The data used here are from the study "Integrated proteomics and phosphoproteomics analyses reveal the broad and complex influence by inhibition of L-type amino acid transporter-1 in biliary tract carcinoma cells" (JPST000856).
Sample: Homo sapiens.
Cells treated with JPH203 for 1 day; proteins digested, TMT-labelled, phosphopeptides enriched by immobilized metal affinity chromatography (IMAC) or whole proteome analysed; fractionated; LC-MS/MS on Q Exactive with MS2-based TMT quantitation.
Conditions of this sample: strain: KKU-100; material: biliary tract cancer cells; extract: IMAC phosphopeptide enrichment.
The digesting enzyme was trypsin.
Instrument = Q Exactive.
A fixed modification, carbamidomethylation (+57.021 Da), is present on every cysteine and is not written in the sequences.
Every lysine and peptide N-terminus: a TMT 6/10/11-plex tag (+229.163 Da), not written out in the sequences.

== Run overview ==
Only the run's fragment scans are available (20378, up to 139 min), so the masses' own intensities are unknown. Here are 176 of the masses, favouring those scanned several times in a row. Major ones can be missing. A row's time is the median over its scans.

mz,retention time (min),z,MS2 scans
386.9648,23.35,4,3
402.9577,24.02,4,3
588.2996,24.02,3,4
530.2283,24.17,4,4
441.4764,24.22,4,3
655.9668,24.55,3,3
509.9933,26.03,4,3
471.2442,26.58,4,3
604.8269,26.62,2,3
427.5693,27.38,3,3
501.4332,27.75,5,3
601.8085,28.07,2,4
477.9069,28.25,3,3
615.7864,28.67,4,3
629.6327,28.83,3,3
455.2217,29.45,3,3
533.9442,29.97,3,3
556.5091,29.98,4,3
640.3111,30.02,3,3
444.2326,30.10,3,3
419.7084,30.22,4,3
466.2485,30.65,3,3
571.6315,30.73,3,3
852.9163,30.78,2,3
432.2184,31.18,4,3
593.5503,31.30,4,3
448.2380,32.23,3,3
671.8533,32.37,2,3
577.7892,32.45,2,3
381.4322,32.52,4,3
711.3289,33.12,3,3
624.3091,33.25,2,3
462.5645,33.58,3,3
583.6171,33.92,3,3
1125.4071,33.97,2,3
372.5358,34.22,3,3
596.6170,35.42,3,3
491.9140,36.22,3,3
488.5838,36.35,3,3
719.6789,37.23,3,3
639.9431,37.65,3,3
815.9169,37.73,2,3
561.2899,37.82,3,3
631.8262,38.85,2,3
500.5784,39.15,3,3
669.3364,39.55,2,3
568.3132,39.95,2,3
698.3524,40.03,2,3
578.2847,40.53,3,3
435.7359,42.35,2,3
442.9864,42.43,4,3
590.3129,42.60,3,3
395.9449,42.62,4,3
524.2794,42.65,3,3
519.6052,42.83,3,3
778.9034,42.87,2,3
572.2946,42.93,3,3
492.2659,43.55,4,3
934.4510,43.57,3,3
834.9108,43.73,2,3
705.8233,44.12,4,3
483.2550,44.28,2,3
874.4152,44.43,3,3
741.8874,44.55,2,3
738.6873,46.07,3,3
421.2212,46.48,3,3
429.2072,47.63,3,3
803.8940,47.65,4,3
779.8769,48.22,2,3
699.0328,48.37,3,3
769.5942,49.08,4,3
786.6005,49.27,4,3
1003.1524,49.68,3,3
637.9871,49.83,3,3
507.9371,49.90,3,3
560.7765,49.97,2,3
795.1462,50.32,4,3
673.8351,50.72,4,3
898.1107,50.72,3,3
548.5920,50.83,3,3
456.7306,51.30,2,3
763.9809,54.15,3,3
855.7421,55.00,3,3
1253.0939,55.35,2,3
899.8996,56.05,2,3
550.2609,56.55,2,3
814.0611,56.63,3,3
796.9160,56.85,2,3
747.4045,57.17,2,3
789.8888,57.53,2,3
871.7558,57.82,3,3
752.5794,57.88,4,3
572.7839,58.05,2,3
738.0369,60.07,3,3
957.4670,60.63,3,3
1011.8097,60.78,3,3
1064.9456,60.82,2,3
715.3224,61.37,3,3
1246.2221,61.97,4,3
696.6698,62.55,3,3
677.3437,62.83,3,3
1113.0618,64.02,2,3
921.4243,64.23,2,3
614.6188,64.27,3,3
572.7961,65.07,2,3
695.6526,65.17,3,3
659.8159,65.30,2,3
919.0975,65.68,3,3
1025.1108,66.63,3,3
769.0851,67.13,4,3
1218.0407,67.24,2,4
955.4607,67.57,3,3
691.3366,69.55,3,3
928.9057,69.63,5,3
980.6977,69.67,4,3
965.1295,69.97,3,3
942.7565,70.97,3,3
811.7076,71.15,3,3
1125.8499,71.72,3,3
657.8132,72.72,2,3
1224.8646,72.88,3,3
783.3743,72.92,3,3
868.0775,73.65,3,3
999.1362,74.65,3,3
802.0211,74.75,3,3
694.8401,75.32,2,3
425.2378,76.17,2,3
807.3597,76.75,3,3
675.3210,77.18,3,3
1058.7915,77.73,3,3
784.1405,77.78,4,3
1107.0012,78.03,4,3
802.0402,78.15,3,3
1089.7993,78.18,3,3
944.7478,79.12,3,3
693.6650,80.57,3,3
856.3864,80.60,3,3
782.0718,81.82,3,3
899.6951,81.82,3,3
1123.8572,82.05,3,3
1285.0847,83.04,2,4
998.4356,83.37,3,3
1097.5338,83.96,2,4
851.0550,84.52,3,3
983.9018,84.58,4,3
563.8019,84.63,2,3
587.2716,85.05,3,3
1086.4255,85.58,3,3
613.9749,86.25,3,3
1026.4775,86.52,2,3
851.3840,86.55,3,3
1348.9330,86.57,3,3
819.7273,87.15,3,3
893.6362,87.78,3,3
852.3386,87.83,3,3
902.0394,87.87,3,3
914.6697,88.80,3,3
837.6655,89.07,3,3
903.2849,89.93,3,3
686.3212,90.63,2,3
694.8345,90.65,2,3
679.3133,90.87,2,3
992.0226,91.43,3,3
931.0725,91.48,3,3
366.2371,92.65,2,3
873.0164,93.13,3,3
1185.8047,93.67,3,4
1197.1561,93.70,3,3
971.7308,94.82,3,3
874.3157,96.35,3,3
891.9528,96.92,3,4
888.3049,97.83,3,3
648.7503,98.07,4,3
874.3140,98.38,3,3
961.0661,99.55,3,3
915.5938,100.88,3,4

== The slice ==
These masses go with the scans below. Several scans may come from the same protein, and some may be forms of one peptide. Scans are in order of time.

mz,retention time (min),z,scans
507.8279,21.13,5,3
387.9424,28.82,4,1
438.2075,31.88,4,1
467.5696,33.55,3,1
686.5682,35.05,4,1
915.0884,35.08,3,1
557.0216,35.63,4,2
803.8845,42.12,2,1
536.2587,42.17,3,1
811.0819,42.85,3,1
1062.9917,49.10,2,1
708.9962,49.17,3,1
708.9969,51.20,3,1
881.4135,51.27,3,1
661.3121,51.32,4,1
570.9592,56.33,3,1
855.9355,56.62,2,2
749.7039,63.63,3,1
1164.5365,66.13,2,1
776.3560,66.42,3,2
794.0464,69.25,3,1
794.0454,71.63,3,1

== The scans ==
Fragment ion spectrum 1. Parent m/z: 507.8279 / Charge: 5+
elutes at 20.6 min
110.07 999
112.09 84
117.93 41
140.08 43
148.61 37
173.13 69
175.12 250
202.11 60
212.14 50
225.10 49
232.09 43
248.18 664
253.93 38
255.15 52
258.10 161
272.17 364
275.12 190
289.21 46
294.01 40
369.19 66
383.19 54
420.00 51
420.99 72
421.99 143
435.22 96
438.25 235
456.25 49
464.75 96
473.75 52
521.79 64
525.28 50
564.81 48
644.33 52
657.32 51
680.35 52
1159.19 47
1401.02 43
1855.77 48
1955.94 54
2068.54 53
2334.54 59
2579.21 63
Top candidate: HHSSSSQSGSS[+79.9663]IQRHSPS[+79.9663]PR
Chance of being right: 0.20
Other possibilities: HHSSSSQSGS[+79.9663]SIQRHSPS[+79.9663]PR (0.20); HHSSSS[+79.9663]QSGSSIQRHSPS[+79.9663]PR (0.15); HHSSSSQS[+79.9663]GSSIQRHSPS[+79.9663]PR (0.10); other (0.35)
Peak annotations under the best match: {"immonium H": 110.07, "immonium R-NH3": 112.09, "y1": 175.12, "internal HS": 225.10, "internal SGS": 232.09, "y2-NH3": 255.15, "y2": 272.17, "b5++": 383.19, "y4-H3PO4": 438.25, "y8-H3PO4++": 473.75, "y5-H3PO4": 525.28, "y11-H3PO4++": 657.32}

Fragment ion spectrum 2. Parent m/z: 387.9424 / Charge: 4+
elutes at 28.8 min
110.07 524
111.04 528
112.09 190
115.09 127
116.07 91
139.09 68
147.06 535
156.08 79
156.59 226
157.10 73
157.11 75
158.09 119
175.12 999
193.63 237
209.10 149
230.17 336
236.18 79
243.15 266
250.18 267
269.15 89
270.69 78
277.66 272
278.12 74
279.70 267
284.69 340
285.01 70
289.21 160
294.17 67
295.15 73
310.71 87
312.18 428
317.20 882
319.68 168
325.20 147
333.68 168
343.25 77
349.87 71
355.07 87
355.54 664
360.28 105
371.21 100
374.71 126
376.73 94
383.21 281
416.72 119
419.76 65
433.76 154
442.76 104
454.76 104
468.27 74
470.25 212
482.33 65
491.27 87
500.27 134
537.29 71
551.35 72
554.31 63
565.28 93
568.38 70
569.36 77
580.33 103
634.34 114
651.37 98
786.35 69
Top candidate: LRS[+79.9663]PSNDSAHR
Chance of being right: 0.98
Peak annotations: {"immonium H": 110.07, "immonium R-NH3": 112.09, "y2++": 156.59, "y1-H2O": 157.11, "y1-NH3": 158.09, "y1": 175.12, "whole tag": 230.17, "b2++": 250.18, "b3-H3PO4++": 284.69, "y2-H2O": 294.17, "y2-NH3": 295.15, "y2": 312.18, "b3++": 333.68, "b1": 343.25, "b5-H3PO4++": 376.73, "y3": 383.21, "b5-H2O++": 416.72, "b6-H3PO4++": 433.76, "y4": 470.25, "b2-NH3": 482.33, "b7-H3PO4++": 491.27, "b3-H3PO4": 568.38, "y7": 786.35}

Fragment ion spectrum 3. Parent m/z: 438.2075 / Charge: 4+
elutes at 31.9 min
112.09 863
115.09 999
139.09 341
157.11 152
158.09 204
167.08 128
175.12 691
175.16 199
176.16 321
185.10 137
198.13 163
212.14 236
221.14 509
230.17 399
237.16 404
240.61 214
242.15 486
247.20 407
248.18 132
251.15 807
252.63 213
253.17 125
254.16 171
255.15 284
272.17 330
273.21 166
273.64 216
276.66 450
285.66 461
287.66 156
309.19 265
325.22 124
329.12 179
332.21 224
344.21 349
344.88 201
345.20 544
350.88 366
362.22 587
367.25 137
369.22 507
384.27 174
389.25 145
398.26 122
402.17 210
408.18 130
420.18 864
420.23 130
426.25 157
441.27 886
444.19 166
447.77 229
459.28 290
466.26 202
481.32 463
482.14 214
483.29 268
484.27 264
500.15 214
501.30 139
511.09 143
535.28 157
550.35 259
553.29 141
Top candidate: unknown

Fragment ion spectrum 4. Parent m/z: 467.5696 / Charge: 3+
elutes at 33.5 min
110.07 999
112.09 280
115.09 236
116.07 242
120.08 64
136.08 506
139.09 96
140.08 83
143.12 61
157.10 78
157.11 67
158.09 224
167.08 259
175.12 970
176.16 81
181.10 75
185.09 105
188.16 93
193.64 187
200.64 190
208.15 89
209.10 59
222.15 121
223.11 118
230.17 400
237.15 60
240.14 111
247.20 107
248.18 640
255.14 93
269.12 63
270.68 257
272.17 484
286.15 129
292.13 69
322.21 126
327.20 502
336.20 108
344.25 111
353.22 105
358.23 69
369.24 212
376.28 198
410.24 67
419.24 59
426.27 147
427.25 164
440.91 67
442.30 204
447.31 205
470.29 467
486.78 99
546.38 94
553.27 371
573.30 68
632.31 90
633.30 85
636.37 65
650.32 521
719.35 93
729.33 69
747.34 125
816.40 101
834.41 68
Top candidate: RTPS[+79.9663]PSYQR
Chance of being right: 0.95
Other possibilities: RT[+79.9663]PSPSYQR (0.05)
Peak annotations under the best match: {"immonium R-NH3": 112.09, "immonium Y": 136.08, "y1-H2O": 157.11, "y1-NH3": 158.09, "y1": 175.12, "b1++": 193.64, "whole tag": 230.17, "y2-NH3": 286.15, "b4-H3PO4++": 327.20, "b6-H3PO4++": 419.24, "b2-NH3": 470.29, "y4": 553.27, "y5-H2O": 632.31, "y5-NH3": 633.30, "y5": 650.32, "y6-H3PO4": 719.35, "y7-H3PO4": 816.40}

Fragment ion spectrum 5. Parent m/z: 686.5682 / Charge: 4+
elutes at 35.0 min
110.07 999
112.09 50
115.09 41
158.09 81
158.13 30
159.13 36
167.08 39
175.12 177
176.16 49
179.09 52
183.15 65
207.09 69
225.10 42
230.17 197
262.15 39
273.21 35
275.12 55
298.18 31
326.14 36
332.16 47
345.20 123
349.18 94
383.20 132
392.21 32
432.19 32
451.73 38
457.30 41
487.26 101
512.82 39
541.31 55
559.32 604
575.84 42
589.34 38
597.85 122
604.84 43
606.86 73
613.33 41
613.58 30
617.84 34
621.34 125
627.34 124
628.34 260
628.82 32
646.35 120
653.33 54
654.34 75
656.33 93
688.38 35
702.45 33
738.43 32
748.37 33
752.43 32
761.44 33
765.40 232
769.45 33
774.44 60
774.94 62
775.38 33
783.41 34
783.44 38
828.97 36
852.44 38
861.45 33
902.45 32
Top candidate: DKPRS[+79.9663]TS[+79.9663]PAGQHHS[+79.9663]PISSR
Chance of being right: 0.65
Other possibilities: DKPRS[+79.9663]T[+79.9663]SPAGQHHS[+79.9663]PISSR (0.15); DKPRST[+79.9663]S[+79.9663]PAGQHHS[+79.9663]PISSR (0.15)
Peak annotations under the best match: {"immonium H": 110.07, "immonium R-NH3": 112.09, "y1-NH3": 158.09, "y1": 175.12, "whole tag": 230.17, "y2": 262.15, "internal HH": 275.12, "internal PIS": 298.18, "y3-NH3": 332.16, "b1": 345.20, "y3": 349.18, "y7-H3PO4++": 383.20, "y7++": 432.19, "y8-H3PO4++": 451.73, "b5-H3PO4++": 512.82, "y5-H2O": 541.31, "y5": 559.32, "y6-H3PO4": 628.34, "b2": 702.45, "y7-H3PO4": 765.40, "y8-H3PO4": 902.45}

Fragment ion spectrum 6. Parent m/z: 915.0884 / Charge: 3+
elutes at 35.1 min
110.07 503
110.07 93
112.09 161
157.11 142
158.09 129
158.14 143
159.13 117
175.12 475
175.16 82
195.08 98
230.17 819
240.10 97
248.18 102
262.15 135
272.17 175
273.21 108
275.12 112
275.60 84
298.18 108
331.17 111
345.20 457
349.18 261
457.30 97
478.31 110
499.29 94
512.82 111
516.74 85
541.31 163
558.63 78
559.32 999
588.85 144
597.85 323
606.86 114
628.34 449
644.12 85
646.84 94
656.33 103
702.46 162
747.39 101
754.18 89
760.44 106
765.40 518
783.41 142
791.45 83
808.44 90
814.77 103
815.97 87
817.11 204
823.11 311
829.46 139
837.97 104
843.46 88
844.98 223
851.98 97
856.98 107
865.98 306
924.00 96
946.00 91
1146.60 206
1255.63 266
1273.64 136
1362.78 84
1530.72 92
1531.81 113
Top candidate: DKPRS[+79.9663]TS[+79.9663]PAGQHHS[+79.9663]PISSR
Chance of being right: 0.80
Other possibilities: DKPRS[+79.9663]T[+79.9663]SPAGQHHS[+79.9663]PISSR (0.10); DKPRST[+79.9663]S[+79.9663]PAGQHHS[+79.9663]PISSR (0.05)
Peak annotations under the best match: {"immonium H": 110.07, "immonium R-NH3": 112.09, "y1-H2O": 157.11, "y1-NH3": 158.09, "y1": 175.12, "whole tag": 230.17, "y2": 262.15, "internal HH": 275.12, "internal PIS": 298.18, "y3-H2O": 331.17, "b1": 345.20, "y3": 349.18, "b4++": 478.31, "b5-H3PO4++": 512.82, "y5-H2O": 541.31, "y5": 559.32, "y6-H3PO4": 628.34, "b7-H3PO4++": 646.84, "b2": 702.46, "y7-H3PO4": 765.40, "y12-H3PO4": 1255.63}

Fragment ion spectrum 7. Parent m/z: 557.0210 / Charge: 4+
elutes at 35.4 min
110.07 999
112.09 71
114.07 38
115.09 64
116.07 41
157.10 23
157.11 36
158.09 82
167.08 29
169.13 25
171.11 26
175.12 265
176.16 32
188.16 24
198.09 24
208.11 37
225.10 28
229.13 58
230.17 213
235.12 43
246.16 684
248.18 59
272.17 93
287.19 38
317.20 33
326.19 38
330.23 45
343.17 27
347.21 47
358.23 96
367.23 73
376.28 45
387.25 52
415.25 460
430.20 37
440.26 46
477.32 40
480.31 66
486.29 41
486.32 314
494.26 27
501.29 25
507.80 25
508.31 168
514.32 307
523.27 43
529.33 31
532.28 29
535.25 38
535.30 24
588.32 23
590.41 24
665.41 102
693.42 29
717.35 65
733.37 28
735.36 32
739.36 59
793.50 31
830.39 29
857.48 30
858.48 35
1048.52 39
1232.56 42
Top candidate: GAGVHS[+79.9663]GERPPHSLSSNAR
Chance of being right: 0.85
Other possibilities: other (0.15)
Peak annotations: {"immonium H": 110.07, "immonium R-NH3": 112.09, "internal GV": 157.10, "y1-H2O": 157.11, "y1-NH3": 158.09, "y1": 175.12, "internal HS": 225.10, "y2-NH3": 229.13, "whole tag": 230.17, "internal PH": 235.12, "y2": 246.16, "b1": 287.19, "b5++": 326.19, "a2": 330.23, "y3-NH3": 343.17, "b2": 358.23, "a3": 387.25, "b3": 415.25, "y4-NH3": 430.20, "a4": 486.32, "b4": 514.32, "y7-NH3": 717.35, "y10-NH3": 1048.52}

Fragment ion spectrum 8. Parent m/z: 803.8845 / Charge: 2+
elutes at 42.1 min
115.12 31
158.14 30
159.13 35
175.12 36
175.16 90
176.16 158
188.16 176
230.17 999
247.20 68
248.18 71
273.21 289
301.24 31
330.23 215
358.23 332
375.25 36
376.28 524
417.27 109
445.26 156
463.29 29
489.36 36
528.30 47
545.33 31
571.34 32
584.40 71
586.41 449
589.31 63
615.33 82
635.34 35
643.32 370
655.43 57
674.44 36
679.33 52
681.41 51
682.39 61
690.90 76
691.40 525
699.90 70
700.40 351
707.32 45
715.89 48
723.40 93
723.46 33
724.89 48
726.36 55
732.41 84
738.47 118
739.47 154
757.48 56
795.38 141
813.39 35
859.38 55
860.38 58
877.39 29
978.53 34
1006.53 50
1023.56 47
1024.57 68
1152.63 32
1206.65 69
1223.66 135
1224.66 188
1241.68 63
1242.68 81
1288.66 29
Top candidate: QSM[+15.9949]DM[+15.9949]S[+79.9663]PIK
Chance of being right: 0.99
Peak annotations: {"whole tag": 230.17, "a1": 330.23, "b1": 358.23, "y1": 376.28, "a2": 417.27, "b2": 445.26, "y2": 489.36, "b3-CH4SO": 528.30, "y3": 586.41, "b4-CH4SO": 643.32, "y4-H3PO4": 655.43, "a4": 679.33, "b4": 707.32}

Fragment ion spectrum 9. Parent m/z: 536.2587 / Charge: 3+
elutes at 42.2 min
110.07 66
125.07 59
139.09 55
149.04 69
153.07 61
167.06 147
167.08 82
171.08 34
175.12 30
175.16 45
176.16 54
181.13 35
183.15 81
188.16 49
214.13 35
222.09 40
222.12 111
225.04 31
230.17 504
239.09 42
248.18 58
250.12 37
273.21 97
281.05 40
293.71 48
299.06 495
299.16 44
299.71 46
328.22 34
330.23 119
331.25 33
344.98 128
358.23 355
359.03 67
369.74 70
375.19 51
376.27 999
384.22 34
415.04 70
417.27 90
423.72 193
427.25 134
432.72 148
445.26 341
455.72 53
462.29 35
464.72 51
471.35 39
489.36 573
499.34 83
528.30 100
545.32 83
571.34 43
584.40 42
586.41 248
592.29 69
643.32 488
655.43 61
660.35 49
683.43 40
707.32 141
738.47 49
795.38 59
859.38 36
The same neutral mass as scan 8, in a different charge state and at about the same time. Recurring here: scan 8's b1, b2, b4, y1, y2 and y3.
Top candidate: QSM[+15.9949]DM[+15.9949]S[+79.9663]PIK
Chance of being right: 0.99
Peak annotations: {"whole tag": 230.17, "y3++": 293.71, "y4-H3PO4++": 328.22, "a1": 330.23, "b1": 358.23, "y1": 376.27, "a2": 417.27, "b2-H2O": 427.25, "b2": 445.26, "y2-H2O": 471.35, "y2": 489.36, "b3-CH4SO": 528.30, "y3": 586.41, "b3": 592.29, "b4-CH4SO": 643.32, "y4-H3PO4": 655.43, "b4": 707.32}

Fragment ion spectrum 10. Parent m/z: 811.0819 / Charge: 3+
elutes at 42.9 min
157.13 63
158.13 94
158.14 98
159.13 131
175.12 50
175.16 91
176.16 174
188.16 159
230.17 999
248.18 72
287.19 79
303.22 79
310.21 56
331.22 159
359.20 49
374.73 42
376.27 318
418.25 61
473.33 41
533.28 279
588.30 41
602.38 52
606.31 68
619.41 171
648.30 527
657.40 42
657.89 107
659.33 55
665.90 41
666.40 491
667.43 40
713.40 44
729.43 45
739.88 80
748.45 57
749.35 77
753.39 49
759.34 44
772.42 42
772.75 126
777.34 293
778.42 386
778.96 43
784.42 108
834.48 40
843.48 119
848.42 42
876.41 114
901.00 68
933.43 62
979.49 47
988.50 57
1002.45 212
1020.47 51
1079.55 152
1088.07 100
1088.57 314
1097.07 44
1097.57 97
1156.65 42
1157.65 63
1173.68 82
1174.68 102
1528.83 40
Top candidate: TSDDEVGS[+79.9663]PKEESRK
Chance of being right: 0.99
Peak annotations: {"whole tag": 230.17, "a1": 303.22, "y3++": 310.21, "b1": 331.22, "y4++": 374.73, "y1": 376.27, "b2": 418.25, "b3": 533.28, "y3-NH3": 602.38, "y3": 619.41, "b4": 648.30, "y7-H2O++": 657.40, "y7-NH3++": 657.89, "y7++": 666.40, "internal PKEE": 713.40, "y9-H3PO4++": 729.43, "y4": 748.45, "a5": 749.35, "b5-H2O": 759.34, "b5": 777.34, "y9++": 778.42, "y10-H3PO4++": 778.96, "y11-H3PO4++": 843.48, "a6": 848.42, "b6": 876.41, "y12-H3PO4++": 901.00, "b7": 933.43, "b14-H3PO4++": 979.49, "b8-H3PO4": 1002.45}

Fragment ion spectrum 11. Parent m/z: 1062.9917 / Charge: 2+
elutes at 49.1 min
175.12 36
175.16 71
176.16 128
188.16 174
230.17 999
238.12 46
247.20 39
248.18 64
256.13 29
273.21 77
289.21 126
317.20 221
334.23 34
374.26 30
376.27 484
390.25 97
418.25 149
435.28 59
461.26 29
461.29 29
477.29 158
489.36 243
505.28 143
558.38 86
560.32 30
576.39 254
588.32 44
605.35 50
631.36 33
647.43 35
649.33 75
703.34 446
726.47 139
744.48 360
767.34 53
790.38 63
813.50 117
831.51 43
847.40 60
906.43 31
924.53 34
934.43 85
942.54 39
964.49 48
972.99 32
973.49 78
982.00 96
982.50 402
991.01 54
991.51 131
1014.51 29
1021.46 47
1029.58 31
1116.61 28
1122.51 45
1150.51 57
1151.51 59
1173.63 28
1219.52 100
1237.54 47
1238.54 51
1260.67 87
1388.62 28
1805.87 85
Top candidate: STSM[+15.9949]DSGSS[+79.9663]ESPASLK
Chance of being right: 0.45
Other possibilities: STSM[+15.9949]DSGSSES[+79.9663]PASLK (0.35); STSM[+15.9949]DSGS[+79.9663]SESPASLK (0.15); STSM[+15.9949]DS[+79.9663]GSSESPASLK (0.05)
Peak annotations under the best match: {"whole tag": 230.17, "internal SPA-H2O": 238.12, "internal SPA": 256.13, "a1": 289.21, "b1": 317.20, "y1": 376.27, "a2": 390.25, "b2": 418.25, "a3": 477.29, "y2": 489.36, "b3": 505.28, "y3-H2O": 558.38, "y3": 576.39, "b4-CH4SO": 588.32, "y4": 647.43, "b5-CH4SO": 703.34, "y5-H2O": 726.47, "y5": 744.48, "b5": 767.34, "b6-CH4SO": 790.38, "y6-H2O": 813.50, "y6": 831.51, "b7-CH4SO": 847.40, "b8-CH4SO": 934.43, "y7-H2O": 942.54, "y8-H3PO4": 1029.58, "y9-H3PO4": 1116.61, "y10-H3PO4": 1173.63, "y11-H3PO4": 1260.67}

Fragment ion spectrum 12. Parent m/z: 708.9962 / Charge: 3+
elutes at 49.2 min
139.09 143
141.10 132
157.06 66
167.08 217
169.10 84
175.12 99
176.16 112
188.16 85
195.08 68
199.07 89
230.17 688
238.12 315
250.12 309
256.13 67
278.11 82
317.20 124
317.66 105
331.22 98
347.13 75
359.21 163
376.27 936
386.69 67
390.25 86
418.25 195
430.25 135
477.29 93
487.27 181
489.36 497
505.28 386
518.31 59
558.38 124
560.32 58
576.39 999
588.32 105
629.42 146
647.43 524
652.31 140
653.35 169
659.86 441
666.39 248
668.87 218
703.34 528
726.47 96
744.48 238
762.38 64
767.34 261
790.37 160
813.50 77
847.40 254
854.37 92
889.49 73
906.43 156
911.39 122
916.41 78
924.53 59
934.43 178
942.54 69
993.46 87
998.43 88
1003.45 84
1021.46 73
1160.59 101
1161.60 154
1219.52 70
Top candidate: STSM[+15.9949]DSGSSES[+79.9663]PASLK
Chance of being right: 0.95
Peak annotations: {"internal PA-CO": 141.10, "internal PA": 169.10, "whole tag": 230.17, "internal PAS-H2O": 238.12, "internal PAS": 256.13, "b1": 317.20, "y1": 376.27, "a2": 390.25, "b2": 418.25, "a3": 477.29, "b3-H2O": 487.27, "y2": 489.36, "b3": 505.28, "y3-H2O": 558.38, "y3": 576.39, "b4-CH4SO": 588.32, "y4-H2O": 629.42, "y4": 647.43, "b4": 652.31, "b5-CH4SO": 703.34, "y5-H2O": 726.47, "y5": 744.48, "b5": 767.34, "b6-CH4SO": 790.37, "y6-H3PO4": 813.50, "b7-CH4SO": 847.40, "b6": 854.37, "b7": 911.39, "b8-CH4SO": 934.43, "y7-H3PO4": 942.54, "b8": 998.43, "b9-CH4SO": 1021.46}

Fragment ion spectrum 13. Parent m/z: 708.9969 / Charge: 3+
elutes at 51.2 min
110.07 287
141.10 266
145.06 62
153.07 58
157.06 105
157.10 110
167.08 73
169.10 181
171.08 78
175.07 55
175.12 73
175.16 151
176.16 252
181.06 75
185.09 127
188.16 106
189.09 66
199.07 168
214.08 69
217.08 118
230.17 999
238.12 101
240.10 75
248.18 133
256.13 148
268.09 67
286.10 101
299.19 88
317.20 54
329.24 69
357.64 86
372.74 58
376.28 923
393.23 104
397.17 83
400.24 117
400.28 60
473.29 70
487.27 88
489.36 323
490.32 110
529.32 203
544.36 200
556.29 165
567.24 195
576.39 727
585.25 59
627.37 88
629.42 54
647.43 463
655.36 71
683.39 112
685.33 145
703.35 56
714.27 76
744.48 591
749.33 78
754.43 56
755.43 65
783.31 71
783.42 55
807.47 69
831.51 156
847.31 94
Same precursor as scan 12, but 2 min later. A modification may sit on another residue here, which would move the fragments between the two sites. Recurring here: scan 12's y1, y2, y3, y4 and y5.
Top candidate: S[+79.9663]TSM[+15.9949]DSGSSESPASLK
Chance of being right: 0.60
Other possibilities: ST[+79.9663]SM[+15.9949]DSGSSESPASLK (0.35)
Peak annotations under the best match: {"internal PA-CO": 141.10, "internal SG": 145.06, "internal SS-H2O": 157.06, "internal SP-CO": 157.10, "internal SP-H2O": 167.08, "internal PA": 169.10, "internal TS-H2O": 171.08, "internal SS": 175.07, "internal SP": 185.09, "internal TS": 189.09, "internal SE-H2O": 199.07, "internal SE": 217.08, "whole tag": 230.17, "internal SPA-H2O": 238.12, "internal SPA": 256.13, "y5++": 372.74, "y1": 376.28, "b1": 397.17, "b2-H3PO4": 400.24, "b3-H3PO4": 487.27, "y2": 489.36, "b3-H2O": 567.24, "y3": 576.39, "b3": 585.25, "y4-H2O": 629.42, "y4": 647.43, "b4-H2O": 714.27, "y5": 744.48, "b5-H3PO4": 749.33, "b5-CH4SO": 783.31, "y6": 831.51, "b5": 847.31}

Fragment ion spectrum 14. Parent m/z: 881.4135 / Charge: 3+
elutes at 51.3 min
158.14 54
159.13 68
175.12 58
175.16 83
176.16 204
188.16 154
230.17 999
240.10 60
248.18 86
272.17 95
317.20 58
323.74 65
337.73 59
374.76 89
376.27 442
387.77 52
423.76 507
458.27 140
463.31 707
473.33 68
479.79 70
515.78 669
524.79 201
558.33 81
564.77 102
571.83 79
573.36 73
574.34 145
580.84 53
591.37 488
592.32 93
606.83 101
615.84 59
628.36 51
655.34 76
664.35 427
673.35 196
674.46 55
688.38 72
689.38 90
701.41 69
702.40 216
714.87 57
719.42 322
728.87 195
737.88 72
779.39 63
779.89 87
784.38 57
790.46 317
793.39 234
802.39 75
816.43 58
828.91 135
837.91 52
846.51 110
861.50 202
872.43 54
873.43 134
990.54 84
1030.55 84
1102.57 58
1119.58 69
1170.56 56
Top candidate: SKGDS[+79.9663]DIS[+79.9663]DEEAAQQSK
Chance of being right: 0.99
Peak annotations: {"whole tag": 230.17, "b1": 317.20, "b2++": 337.73, "y1": 376.27, "b4++": 423.76, "b5-H3PO4++": 458.27, "y2": 463.31, "b6-H3PO4++": 515.78, "b6++": 564.77, "y3-H2O": 573.36, "y3-NH3": 574.34, "y3": 591.37, "b2": 674.46, "y4-H2O": 701.41, "y4-NH3": 702.40, "y4": 719.42, "y5": 790.46, "b4": 846.51, "y6": 861.50, "y7": 990.54, "b6-H3PO4": 1030.55, "y8": 1119.58}

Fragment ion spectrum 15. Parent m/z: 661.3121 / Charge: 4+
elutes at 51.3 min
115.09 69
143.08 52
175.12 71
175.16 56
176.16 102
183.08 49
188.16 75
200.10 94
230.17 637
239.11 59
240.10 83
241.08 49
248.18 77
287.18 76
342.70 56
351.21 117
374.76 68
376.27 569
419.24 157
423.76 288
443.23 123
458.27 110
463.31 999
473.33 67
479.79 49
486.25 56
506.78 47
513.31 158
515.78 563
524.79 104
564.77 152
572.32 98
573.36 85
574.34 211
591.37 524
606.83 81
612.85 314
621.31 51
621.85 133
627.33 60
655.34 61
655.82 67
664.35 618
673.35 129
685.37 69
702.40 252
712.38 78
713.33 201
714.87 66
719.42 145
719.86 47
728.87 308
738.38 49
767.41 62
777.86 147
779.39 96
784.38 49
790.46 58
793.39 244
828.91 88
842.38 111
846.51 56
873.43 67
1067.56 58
Same neutral mass as scan 14, at another charge and at about the same time. Recurring here: that scan's b4, b4++, b6++, y1, y2, y3, y4 and y5.
Top candidate: SKGDS[+79.9663]DIS[+79.9663]DEEAAQQSK
Chance of being right: 0.98
Peak annotations: {"internal AA-CO": 115.09, "internal AA": 143.08, "internal AQ": 200.10, "whole tag": 230.17, "y3-H2O++": 287.18, "y4-H2O++": 351.21, "y1": 376.27, "b4++": 423.76, "b5-H3PO4++": 458.27, "y2": 463.31, "b6-H3PO4++": 515.78, "b6++": 564.77, "b7-H3PO4++": 572.32, "y3-H2O": 573.36, "y3-NH3": 574.34, "y3": 591.37, "b7++": 621.31, "b8-H3PO4++": 655.82, "y4-NH3": 702.40, "b9-H3PO4++": 713.33, "y4": 719.42, "b10-H3PO4++": 777.86, "y5": 790.46, "b11-H3PO4++": 842.38, "b4": 846.51}

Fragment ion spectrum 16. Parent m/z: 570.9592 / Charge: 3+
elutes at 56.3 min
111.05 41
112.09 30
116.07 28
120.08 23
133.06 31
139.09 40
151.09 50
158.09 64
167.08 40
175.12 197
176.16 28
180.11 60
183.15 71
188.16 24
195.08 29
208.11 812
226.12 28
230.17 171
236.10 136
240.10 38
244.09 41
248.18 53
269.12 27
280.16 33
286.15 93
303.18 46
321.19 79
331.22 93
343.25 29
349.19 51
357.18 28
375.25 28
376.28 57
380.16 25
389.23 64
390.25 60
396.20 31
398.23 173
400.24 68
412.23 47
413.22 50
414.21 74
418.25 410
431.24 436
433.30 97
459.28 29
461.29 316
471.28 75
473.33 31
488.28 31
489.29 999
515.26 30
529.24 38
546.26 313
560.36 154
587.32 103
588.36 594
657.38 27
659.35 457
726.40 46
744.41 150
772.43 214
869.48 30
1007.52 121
Top candidate: TSAVSS[+79.9663]PLLDQQR
Chance of being right: 0.85
Other possibilities: TSAVS[+79.9663]SPLLDQQR (0.15)
Peak annotations under the best match: {"immonium R-NH3": 112.09, "y1-NH3": 158.09, "y1": 175.12, "whole tag": 230.17, "internal DQ": 244.09, "y2-NH3": 286.15, "y2": 303.18, "b1": 331.22, "internal LDQ": 357.18, "a2": 390.25, "b2-H2O": 400.24, "y3-H2O": 413.22, "y3-NH3": 414.21, "b2": 418.25, "y3": 431.24, "a3": 461.29, "b3-H2O": 471.28, "b3": 489.29, "y4-NH3": 529.24, "y4": 546.26, "a4": 560.36, "b4": 588.36, "b5-H2O": 657.38, "y5": 659.35, "b6-H3PO4": 744.41, "y6": 772.43, "y7": 869.48}

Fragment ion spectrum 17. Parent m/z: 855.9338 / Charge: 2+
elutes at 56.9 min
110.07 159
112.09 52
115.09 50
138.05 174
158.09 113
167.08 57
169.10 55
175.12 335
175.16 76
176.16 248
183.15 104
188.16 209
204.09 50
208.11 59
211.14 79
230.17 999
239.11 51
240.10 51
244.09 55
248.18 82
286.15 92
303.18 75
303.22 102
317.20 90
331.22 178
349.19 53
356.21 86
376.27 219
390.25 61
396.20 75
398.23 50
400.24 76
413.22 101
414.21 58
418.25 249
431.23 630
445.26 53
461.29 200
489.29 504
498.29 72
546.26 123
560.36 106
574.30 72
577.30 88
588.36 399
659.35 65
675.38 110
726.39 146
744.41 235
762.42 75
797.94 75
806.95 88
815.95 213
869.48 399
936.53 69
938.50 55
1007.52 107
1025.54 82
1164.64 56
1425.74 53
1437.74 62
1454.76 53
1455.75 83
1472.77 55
Same neutral mass as scan 16, in a different charge state. The peaks in common include scan 16's b3, b4, y1, y2, y3, y4, y5 and y7.
Top candidate: TSAVSS[+79.9663]PLLDQQR
Chance of being right: 0.99
Peak annotations: {"immonium R-NH3": 112.09, "y1-NH3": 158.09, "y1": 175.12, "internal PL-CO": 183.15, "internal PL": 211.14, "whole tag": 230.17, "internal DQ": 244.09, "y2-NH3": 286.15, "y2": 303.18, "a1": 303.22, "b1": 331.22, "a2": 390.25, "b2-H2O": 400.24, "y3-H2O": 413.22, "y3-NH3": 414.21, "b2": 418.25, "y3": 431.23, "a3": 461.29, "b3": 489.29, "y4": 546.26, "a4": 560.36, "b4": 588.36, "y5": 659.35, "b5": 675.38, "b6-H3PO4": 744.41, "precursor-H3PO4++": 806.95, "y7": 869.48, "y8-H3PO4": 938.50, "y9-H3PO4": 1025.54}

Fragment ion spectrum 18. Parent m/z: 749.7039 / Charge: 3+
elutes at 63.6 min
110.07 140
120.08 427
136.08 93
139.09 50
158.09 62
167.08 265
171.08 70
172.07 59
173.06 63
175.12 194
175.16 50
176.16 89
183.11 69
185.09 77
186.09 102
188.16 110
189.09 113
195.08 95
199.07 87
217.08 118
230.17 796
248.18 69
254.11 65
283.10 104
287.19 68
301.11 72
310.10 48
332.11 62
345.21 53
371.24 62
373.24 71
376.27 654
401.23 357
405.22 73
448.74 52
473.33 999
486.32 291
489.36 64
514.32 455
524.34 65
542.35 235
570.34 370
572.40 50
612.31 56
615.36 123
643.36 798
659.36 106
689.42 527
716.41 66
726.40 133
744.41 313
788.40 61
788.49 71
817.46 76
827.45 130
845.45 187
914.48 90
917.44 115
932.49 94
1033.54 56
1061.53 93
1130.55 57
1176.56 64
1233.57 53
Top candidate: GNIETTSEDGQVFS[+79.9663]PK
Chance of being right: 0.99
Peak annotations: {"immonium F": 120.08, "internal GQ-CO": 158.09, "internal TS-H2O": 171.08, "internal DG": 173.06, "internal GQ": 186.09, "internal TS": 189.09, "internal SE-H2O": 199.07, "internal SE": 217.08, "whole tag": 230.17, "b1": 287.19, "internal DGQ": 301.11, "internal SED": 332.11, "y4-H3PO4++": 345.21, "a2": 373.24, "y1": 376.27, "b2": 401.23, "y2": 473.33, "a3": 486.32, "b3": 514.32, "y3-H3PO4": 542.35, "a4": 615.36, "b4": 643.36, "y4-H3PO4": 689.42, "a5": 716.41, "b5-H2O": 726.40, "b5": 744.41, "y5-H3PO4": 788.49, "a6": 817.46, "b6-H2O": 827.45, "b6": 845.45, "b7-H2O": 914.48, "b7": 932.49, "a8": 1033.54, "b8": 1061.53, "b9": 1176.56, "b10": 1233.57}

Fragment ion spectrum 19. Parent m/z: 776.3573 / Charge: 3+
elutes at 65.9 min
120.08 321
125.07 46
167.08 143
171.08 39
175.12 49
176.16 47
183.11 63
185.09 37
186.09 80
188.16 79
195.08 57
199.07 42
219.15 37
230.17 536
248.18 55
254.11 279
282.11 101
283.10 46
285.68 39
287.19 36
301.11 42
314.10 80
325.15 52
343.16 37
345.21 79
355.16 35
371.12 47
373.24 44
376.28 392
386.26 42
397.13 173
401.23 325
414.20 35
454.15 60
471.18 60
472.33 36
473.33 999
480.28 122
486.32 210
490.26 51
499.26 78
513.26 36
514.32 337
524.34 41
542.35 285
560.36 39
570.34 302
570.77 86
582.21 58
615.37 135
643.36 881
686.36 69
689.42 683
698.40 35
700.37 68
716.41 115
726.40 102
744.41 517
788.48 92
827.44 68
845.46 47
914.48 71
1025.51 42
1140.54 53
Against scan 18, this peptide measures about 79.96 Da heavier. Recurring here: scan 18's b1, b2, b3, b4, b5, b6, y1 and y2.
Top candidate: GNIETTS[+79.9663]EDGQVFS[+79.9663]PK
Chance of being right: 0.95
Peak annotations: {"immonium F": 120.08, "internal GQ": 186.09, "whole tag": 230.17, "b1": 287.19, "internal DGQ": 301.11, "y4-H3PO4++": 345.21, "a2": 373.24, "y1": 376.28, "b2": 401.23, "y2": 473.33, "a3": 486.32, "b3": 514.32, "y3-H3PO4": 542.35, "a4": 615.37, "b4": 643.36, "y4-H3PO4": 689.42, "a5": 716.41, "b5-H2O": 726.40, "b5": 744.41, "y5-H3PO4": 788.48, "b6-H2O": 827.44, "b6": 845.46, "b7-H3PO4": 914.48}

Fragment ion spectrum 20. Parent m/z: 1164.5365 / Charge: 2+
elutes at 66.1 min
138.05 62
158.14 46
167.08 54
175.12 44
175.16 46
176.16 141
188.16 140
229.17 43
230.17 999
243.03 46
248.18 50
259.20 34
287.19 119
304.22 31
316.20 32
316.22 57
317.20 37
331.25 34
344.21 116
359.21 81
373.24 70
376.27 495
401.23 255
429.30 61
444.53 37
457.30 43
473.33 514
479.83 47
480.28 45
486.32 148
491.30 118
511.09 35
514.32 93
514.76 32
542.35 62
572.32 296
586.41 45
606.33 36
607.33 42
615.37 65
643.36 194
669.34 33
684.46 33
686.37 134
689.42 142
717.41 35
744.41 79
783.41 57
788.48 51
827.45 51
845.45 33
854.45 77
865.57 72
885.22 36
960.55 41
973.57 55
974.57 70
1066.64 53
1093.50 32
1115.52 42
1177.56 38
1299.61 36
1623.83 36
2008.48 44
Top candidate: GNIETTS[+79.9663]EDGQVFS[+79.9663]PK as its M+1 isotope
Chance of being right: 0.90
Other possibilities: GNIETT[+79.9663]SEDGQVFS[+79.9663]PK as its M+1 isotope (0.05)
Peak annotations under the best match: {"whole tag": 230.17, "a1": 259.20, "b1": 287.19, "a2": 373.24, "y1": 376.27, "b2": 401.23, "y2": 473.33, "a3": 486.32, "b3": 514.32, "y3-H3PO4": 542.35, "a4": 615.37, "b4": 643.36, "y4-H3PO4": 689.42, "b5": 744.41, "y5-H3PO4": 788.48, "b6-H2O": 827.45, "b6": 845.45, "y7-H3PO4": 973.57, "y7-H3PO4 isotope": 974.57}

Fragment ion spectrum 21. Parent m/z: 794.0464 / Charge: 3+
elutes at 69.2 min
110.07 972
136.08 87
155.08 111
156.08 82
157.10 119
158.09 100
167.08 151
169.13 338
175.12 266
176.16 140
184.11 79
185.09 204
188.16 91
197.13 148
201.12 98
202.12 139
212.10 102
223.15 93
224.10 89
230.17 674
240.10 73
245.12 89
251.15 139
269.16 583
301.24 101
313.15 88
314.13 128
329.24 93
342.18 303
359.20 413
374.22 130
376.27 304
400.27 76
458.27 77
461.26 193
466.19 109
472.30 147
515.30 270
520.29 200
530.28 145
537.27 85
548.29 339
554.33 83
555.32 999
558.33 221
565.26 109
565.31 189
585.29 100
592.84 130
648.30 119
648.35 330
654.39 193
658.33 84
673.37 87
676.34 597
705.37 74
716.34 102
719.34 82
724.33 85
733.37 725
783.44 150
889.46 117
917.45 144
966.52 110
Top candidate: GSSSQGPSQTST[+79.9663]PTDVTAIHL
Chance of being right: 0.55
Other possibilities: GSSSQGPSQT[+79.9663]STPTDVTAIHL (0.20); GSSSQGPSQTS[+79.9663]TPTDVTAIHL (0.15)
Peak annotations under the best match: {"immonium H": 110.07, "whole tag": 230.17, "y2-H2O": 251.15, "y2": 269.16, "internal PSQ": 313.15, "internal PTD": 314.13, "b2": 374.22, "b3": 461.26, "a4": 520.29, "b4-H2O": 530.28, "b4": 548.29, "y5": 554.33, "y10-H2O++": 565.26, "internal PTDVTA": 585.29, "a5": 648.35, "b5-H2O": 658.33, "b5": 676.34, "a6": 705.37, "b6-NH3": 716.34, "b6": 733.37, "a8": 889.46, "b8": 917.45, "y9": 966.52}

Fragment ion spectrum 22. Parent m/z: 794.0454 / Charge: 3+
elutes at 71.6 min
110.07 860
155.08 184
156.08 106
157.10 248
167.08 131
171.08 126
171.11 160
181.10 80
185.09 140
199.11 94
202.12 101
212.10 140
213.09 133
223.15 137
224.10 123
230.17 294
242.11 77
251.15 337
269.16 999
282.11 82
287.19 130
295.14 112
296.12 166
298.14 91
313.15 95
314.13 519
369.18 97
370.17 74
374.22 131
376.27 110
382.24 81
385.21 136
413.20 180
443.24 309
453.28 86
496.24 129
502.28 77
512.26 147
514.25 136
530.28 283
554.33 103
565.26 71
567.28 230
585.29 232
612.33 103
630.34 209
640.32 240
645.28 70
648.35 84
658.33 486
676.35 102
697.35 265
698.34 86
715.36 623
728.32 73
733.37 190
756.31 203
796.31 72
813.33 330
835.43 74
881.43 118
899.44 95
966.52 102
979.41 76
Top candidate: GSS[+79.9663]SQGPSQTSTPTDVTAIHL
Chance of being right: 0.70
Other possibilities: GSSS[+79.9663]QGPSQTSTPTDVTAIHL (0.30)
Peak annotations under the best match: {"immonium H": 110.07, "internal GP": 155.08, "internal PS-CO": 157.10, "internal PS-H2O": 167.08, "internal TP-CO": 171.11, "internal TP-H2O": 181.10, "internal PS": 185.09, "internal TP": 199.11, "internal GPS-H2O": 224.10, "whole tag": 230.17, "internal GPS": 242.11, "y2-H2O": 251.15, "y2": 269.16, "b1": 287.19, "internal PSQ-H2O": 295.14, "internal PTD-H2O": 296.12, "internal PSQ": 313.15, "internal PTD": 314.13, "internal SQGP": 370.17, "b2": 374.22, "y3": 382.24, "internal PTDV": 413.20, "b3-H3PO4": 443.24, "y4": 453.28, "internal PTDVT": 514.25, "b4-H3PO4": 530.28, "y5": 554.33, "internal PTDVTA": 585.29, "b5-H3PO4": 658.33, "b6-H3PO4": 715.36, "a5": 728.32, "b5": 756.31, "b6-NH3": 796.31, "b6": 813.33, "b8-H3PO4": 899.44, "y9": 966.52, "b8-H2O": 979.41}

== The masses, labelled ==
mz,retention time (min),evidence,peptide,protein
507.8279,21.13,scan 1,HHSSSSQSGSS[+79.9663]IQRHSPS[+79.9663]PR (only a guess),"ZC3H13, if the peptide is right"
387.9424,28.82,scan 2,LRS[+79.9663]PSNDSAHR,ZC3H13
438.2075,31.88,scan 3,unassigned,-
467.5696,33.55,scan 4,RTPS[+79.9663]PSYQR (site uncertain),ZC3H13
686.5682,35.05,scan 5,DKPRS[+79.9663]TS[+79.9663]PAGQHHS[+79.9663]PISSR (site uncertain),ZC3H13
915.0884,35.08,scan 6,DKPRS[+79.9663]TS[+79.9663]PAGQHHS[+79.9663]PISSR (site uncertain),ZC3H13
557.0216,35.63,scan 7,GAGVHS[+79.9663]GERPPHSLSSNAR,-
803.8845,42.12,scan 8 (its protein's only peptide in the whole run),QSM[+15.9949]DM[+15.9949]S[+79.9663]PIK,DHX8 (rests on one peptide)
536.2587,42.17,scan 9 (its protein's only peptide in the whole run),QSM[+15.9949]DM[+15.9949]S[+79.9663]PIK,DHX8 (rests on one peptide)
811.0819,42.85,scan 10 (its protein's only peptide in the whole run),TSDDEVGS[+79.9663]PKEESRK,AFTPH (or a close relative) (rests on one peptide)
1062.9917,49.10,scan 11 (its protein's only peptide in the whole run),STSM[+15.9949]DSGSS[+79.9663]ESPASLK (site uncertain),ITSN1 (rests on one peptide)
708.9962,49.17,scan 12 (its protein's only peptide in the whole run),STSM[+15.9949]DSGSSES[+79.9663]PASLK,ITSN1 (rests on one peptide)
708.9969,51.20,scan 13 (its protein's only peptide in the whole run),S[+79.9663]TSM[+15.9949]DSGSSESPASLK (site uncertain),ITSN1 (rests on one peptide)
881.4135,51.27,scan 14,SKGDS[+79.9663]DIS[+79.9663]DEEAAQQSK,ZC3H13
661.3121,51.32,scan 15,SKGDS[+79.9663]DIS[+79.9663]DEEAAQQSK,ZC3H13
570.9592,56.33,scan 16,TSAVSS[+79.9663]PLLDQQR (site uncertain),ZC3H13
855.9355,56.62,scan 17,TSAVSS[+79.9663]PLLDQQR,ZC3H13
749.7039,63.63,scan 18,GNIETTSEDGQVFS[+79.9663]PK,ZC3H13
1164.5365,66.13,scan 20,GNIETTS[+79.9663]EDGQVFS[+79.9663]PK as its M+1 isotope (site uncertain),ZC3H13
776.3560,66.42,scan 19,GNIETTS[+79.9663]EDGQVFS[+79.9663]PK,ZC3H13
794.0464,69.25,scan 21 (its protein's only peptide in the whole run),GSSSQGPSQTST[+79.9663]PTDVTAIHL (site uncertain),CCND3 (rests on one peptide)
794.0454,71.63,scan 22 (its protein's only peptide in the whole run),GSS[+79.9663]SQGPSQTSTPTDVTAIHL (site uncertain),CCND3 (rests on one peptide)

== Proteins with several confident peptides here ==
- Scans 2, 4, 5, 6, 14, 15, 16, 17, 18, 19 and 20: 6 peptides of Zinc finger CCCH domain-containing protein 13 (ZC3H13, Q5T200). These scans cover residues 237-249, 312-330, 353-361, 980-995, 1010-1026 and 1206-1216 of its 1668 residues. Scan 1 may belong here too.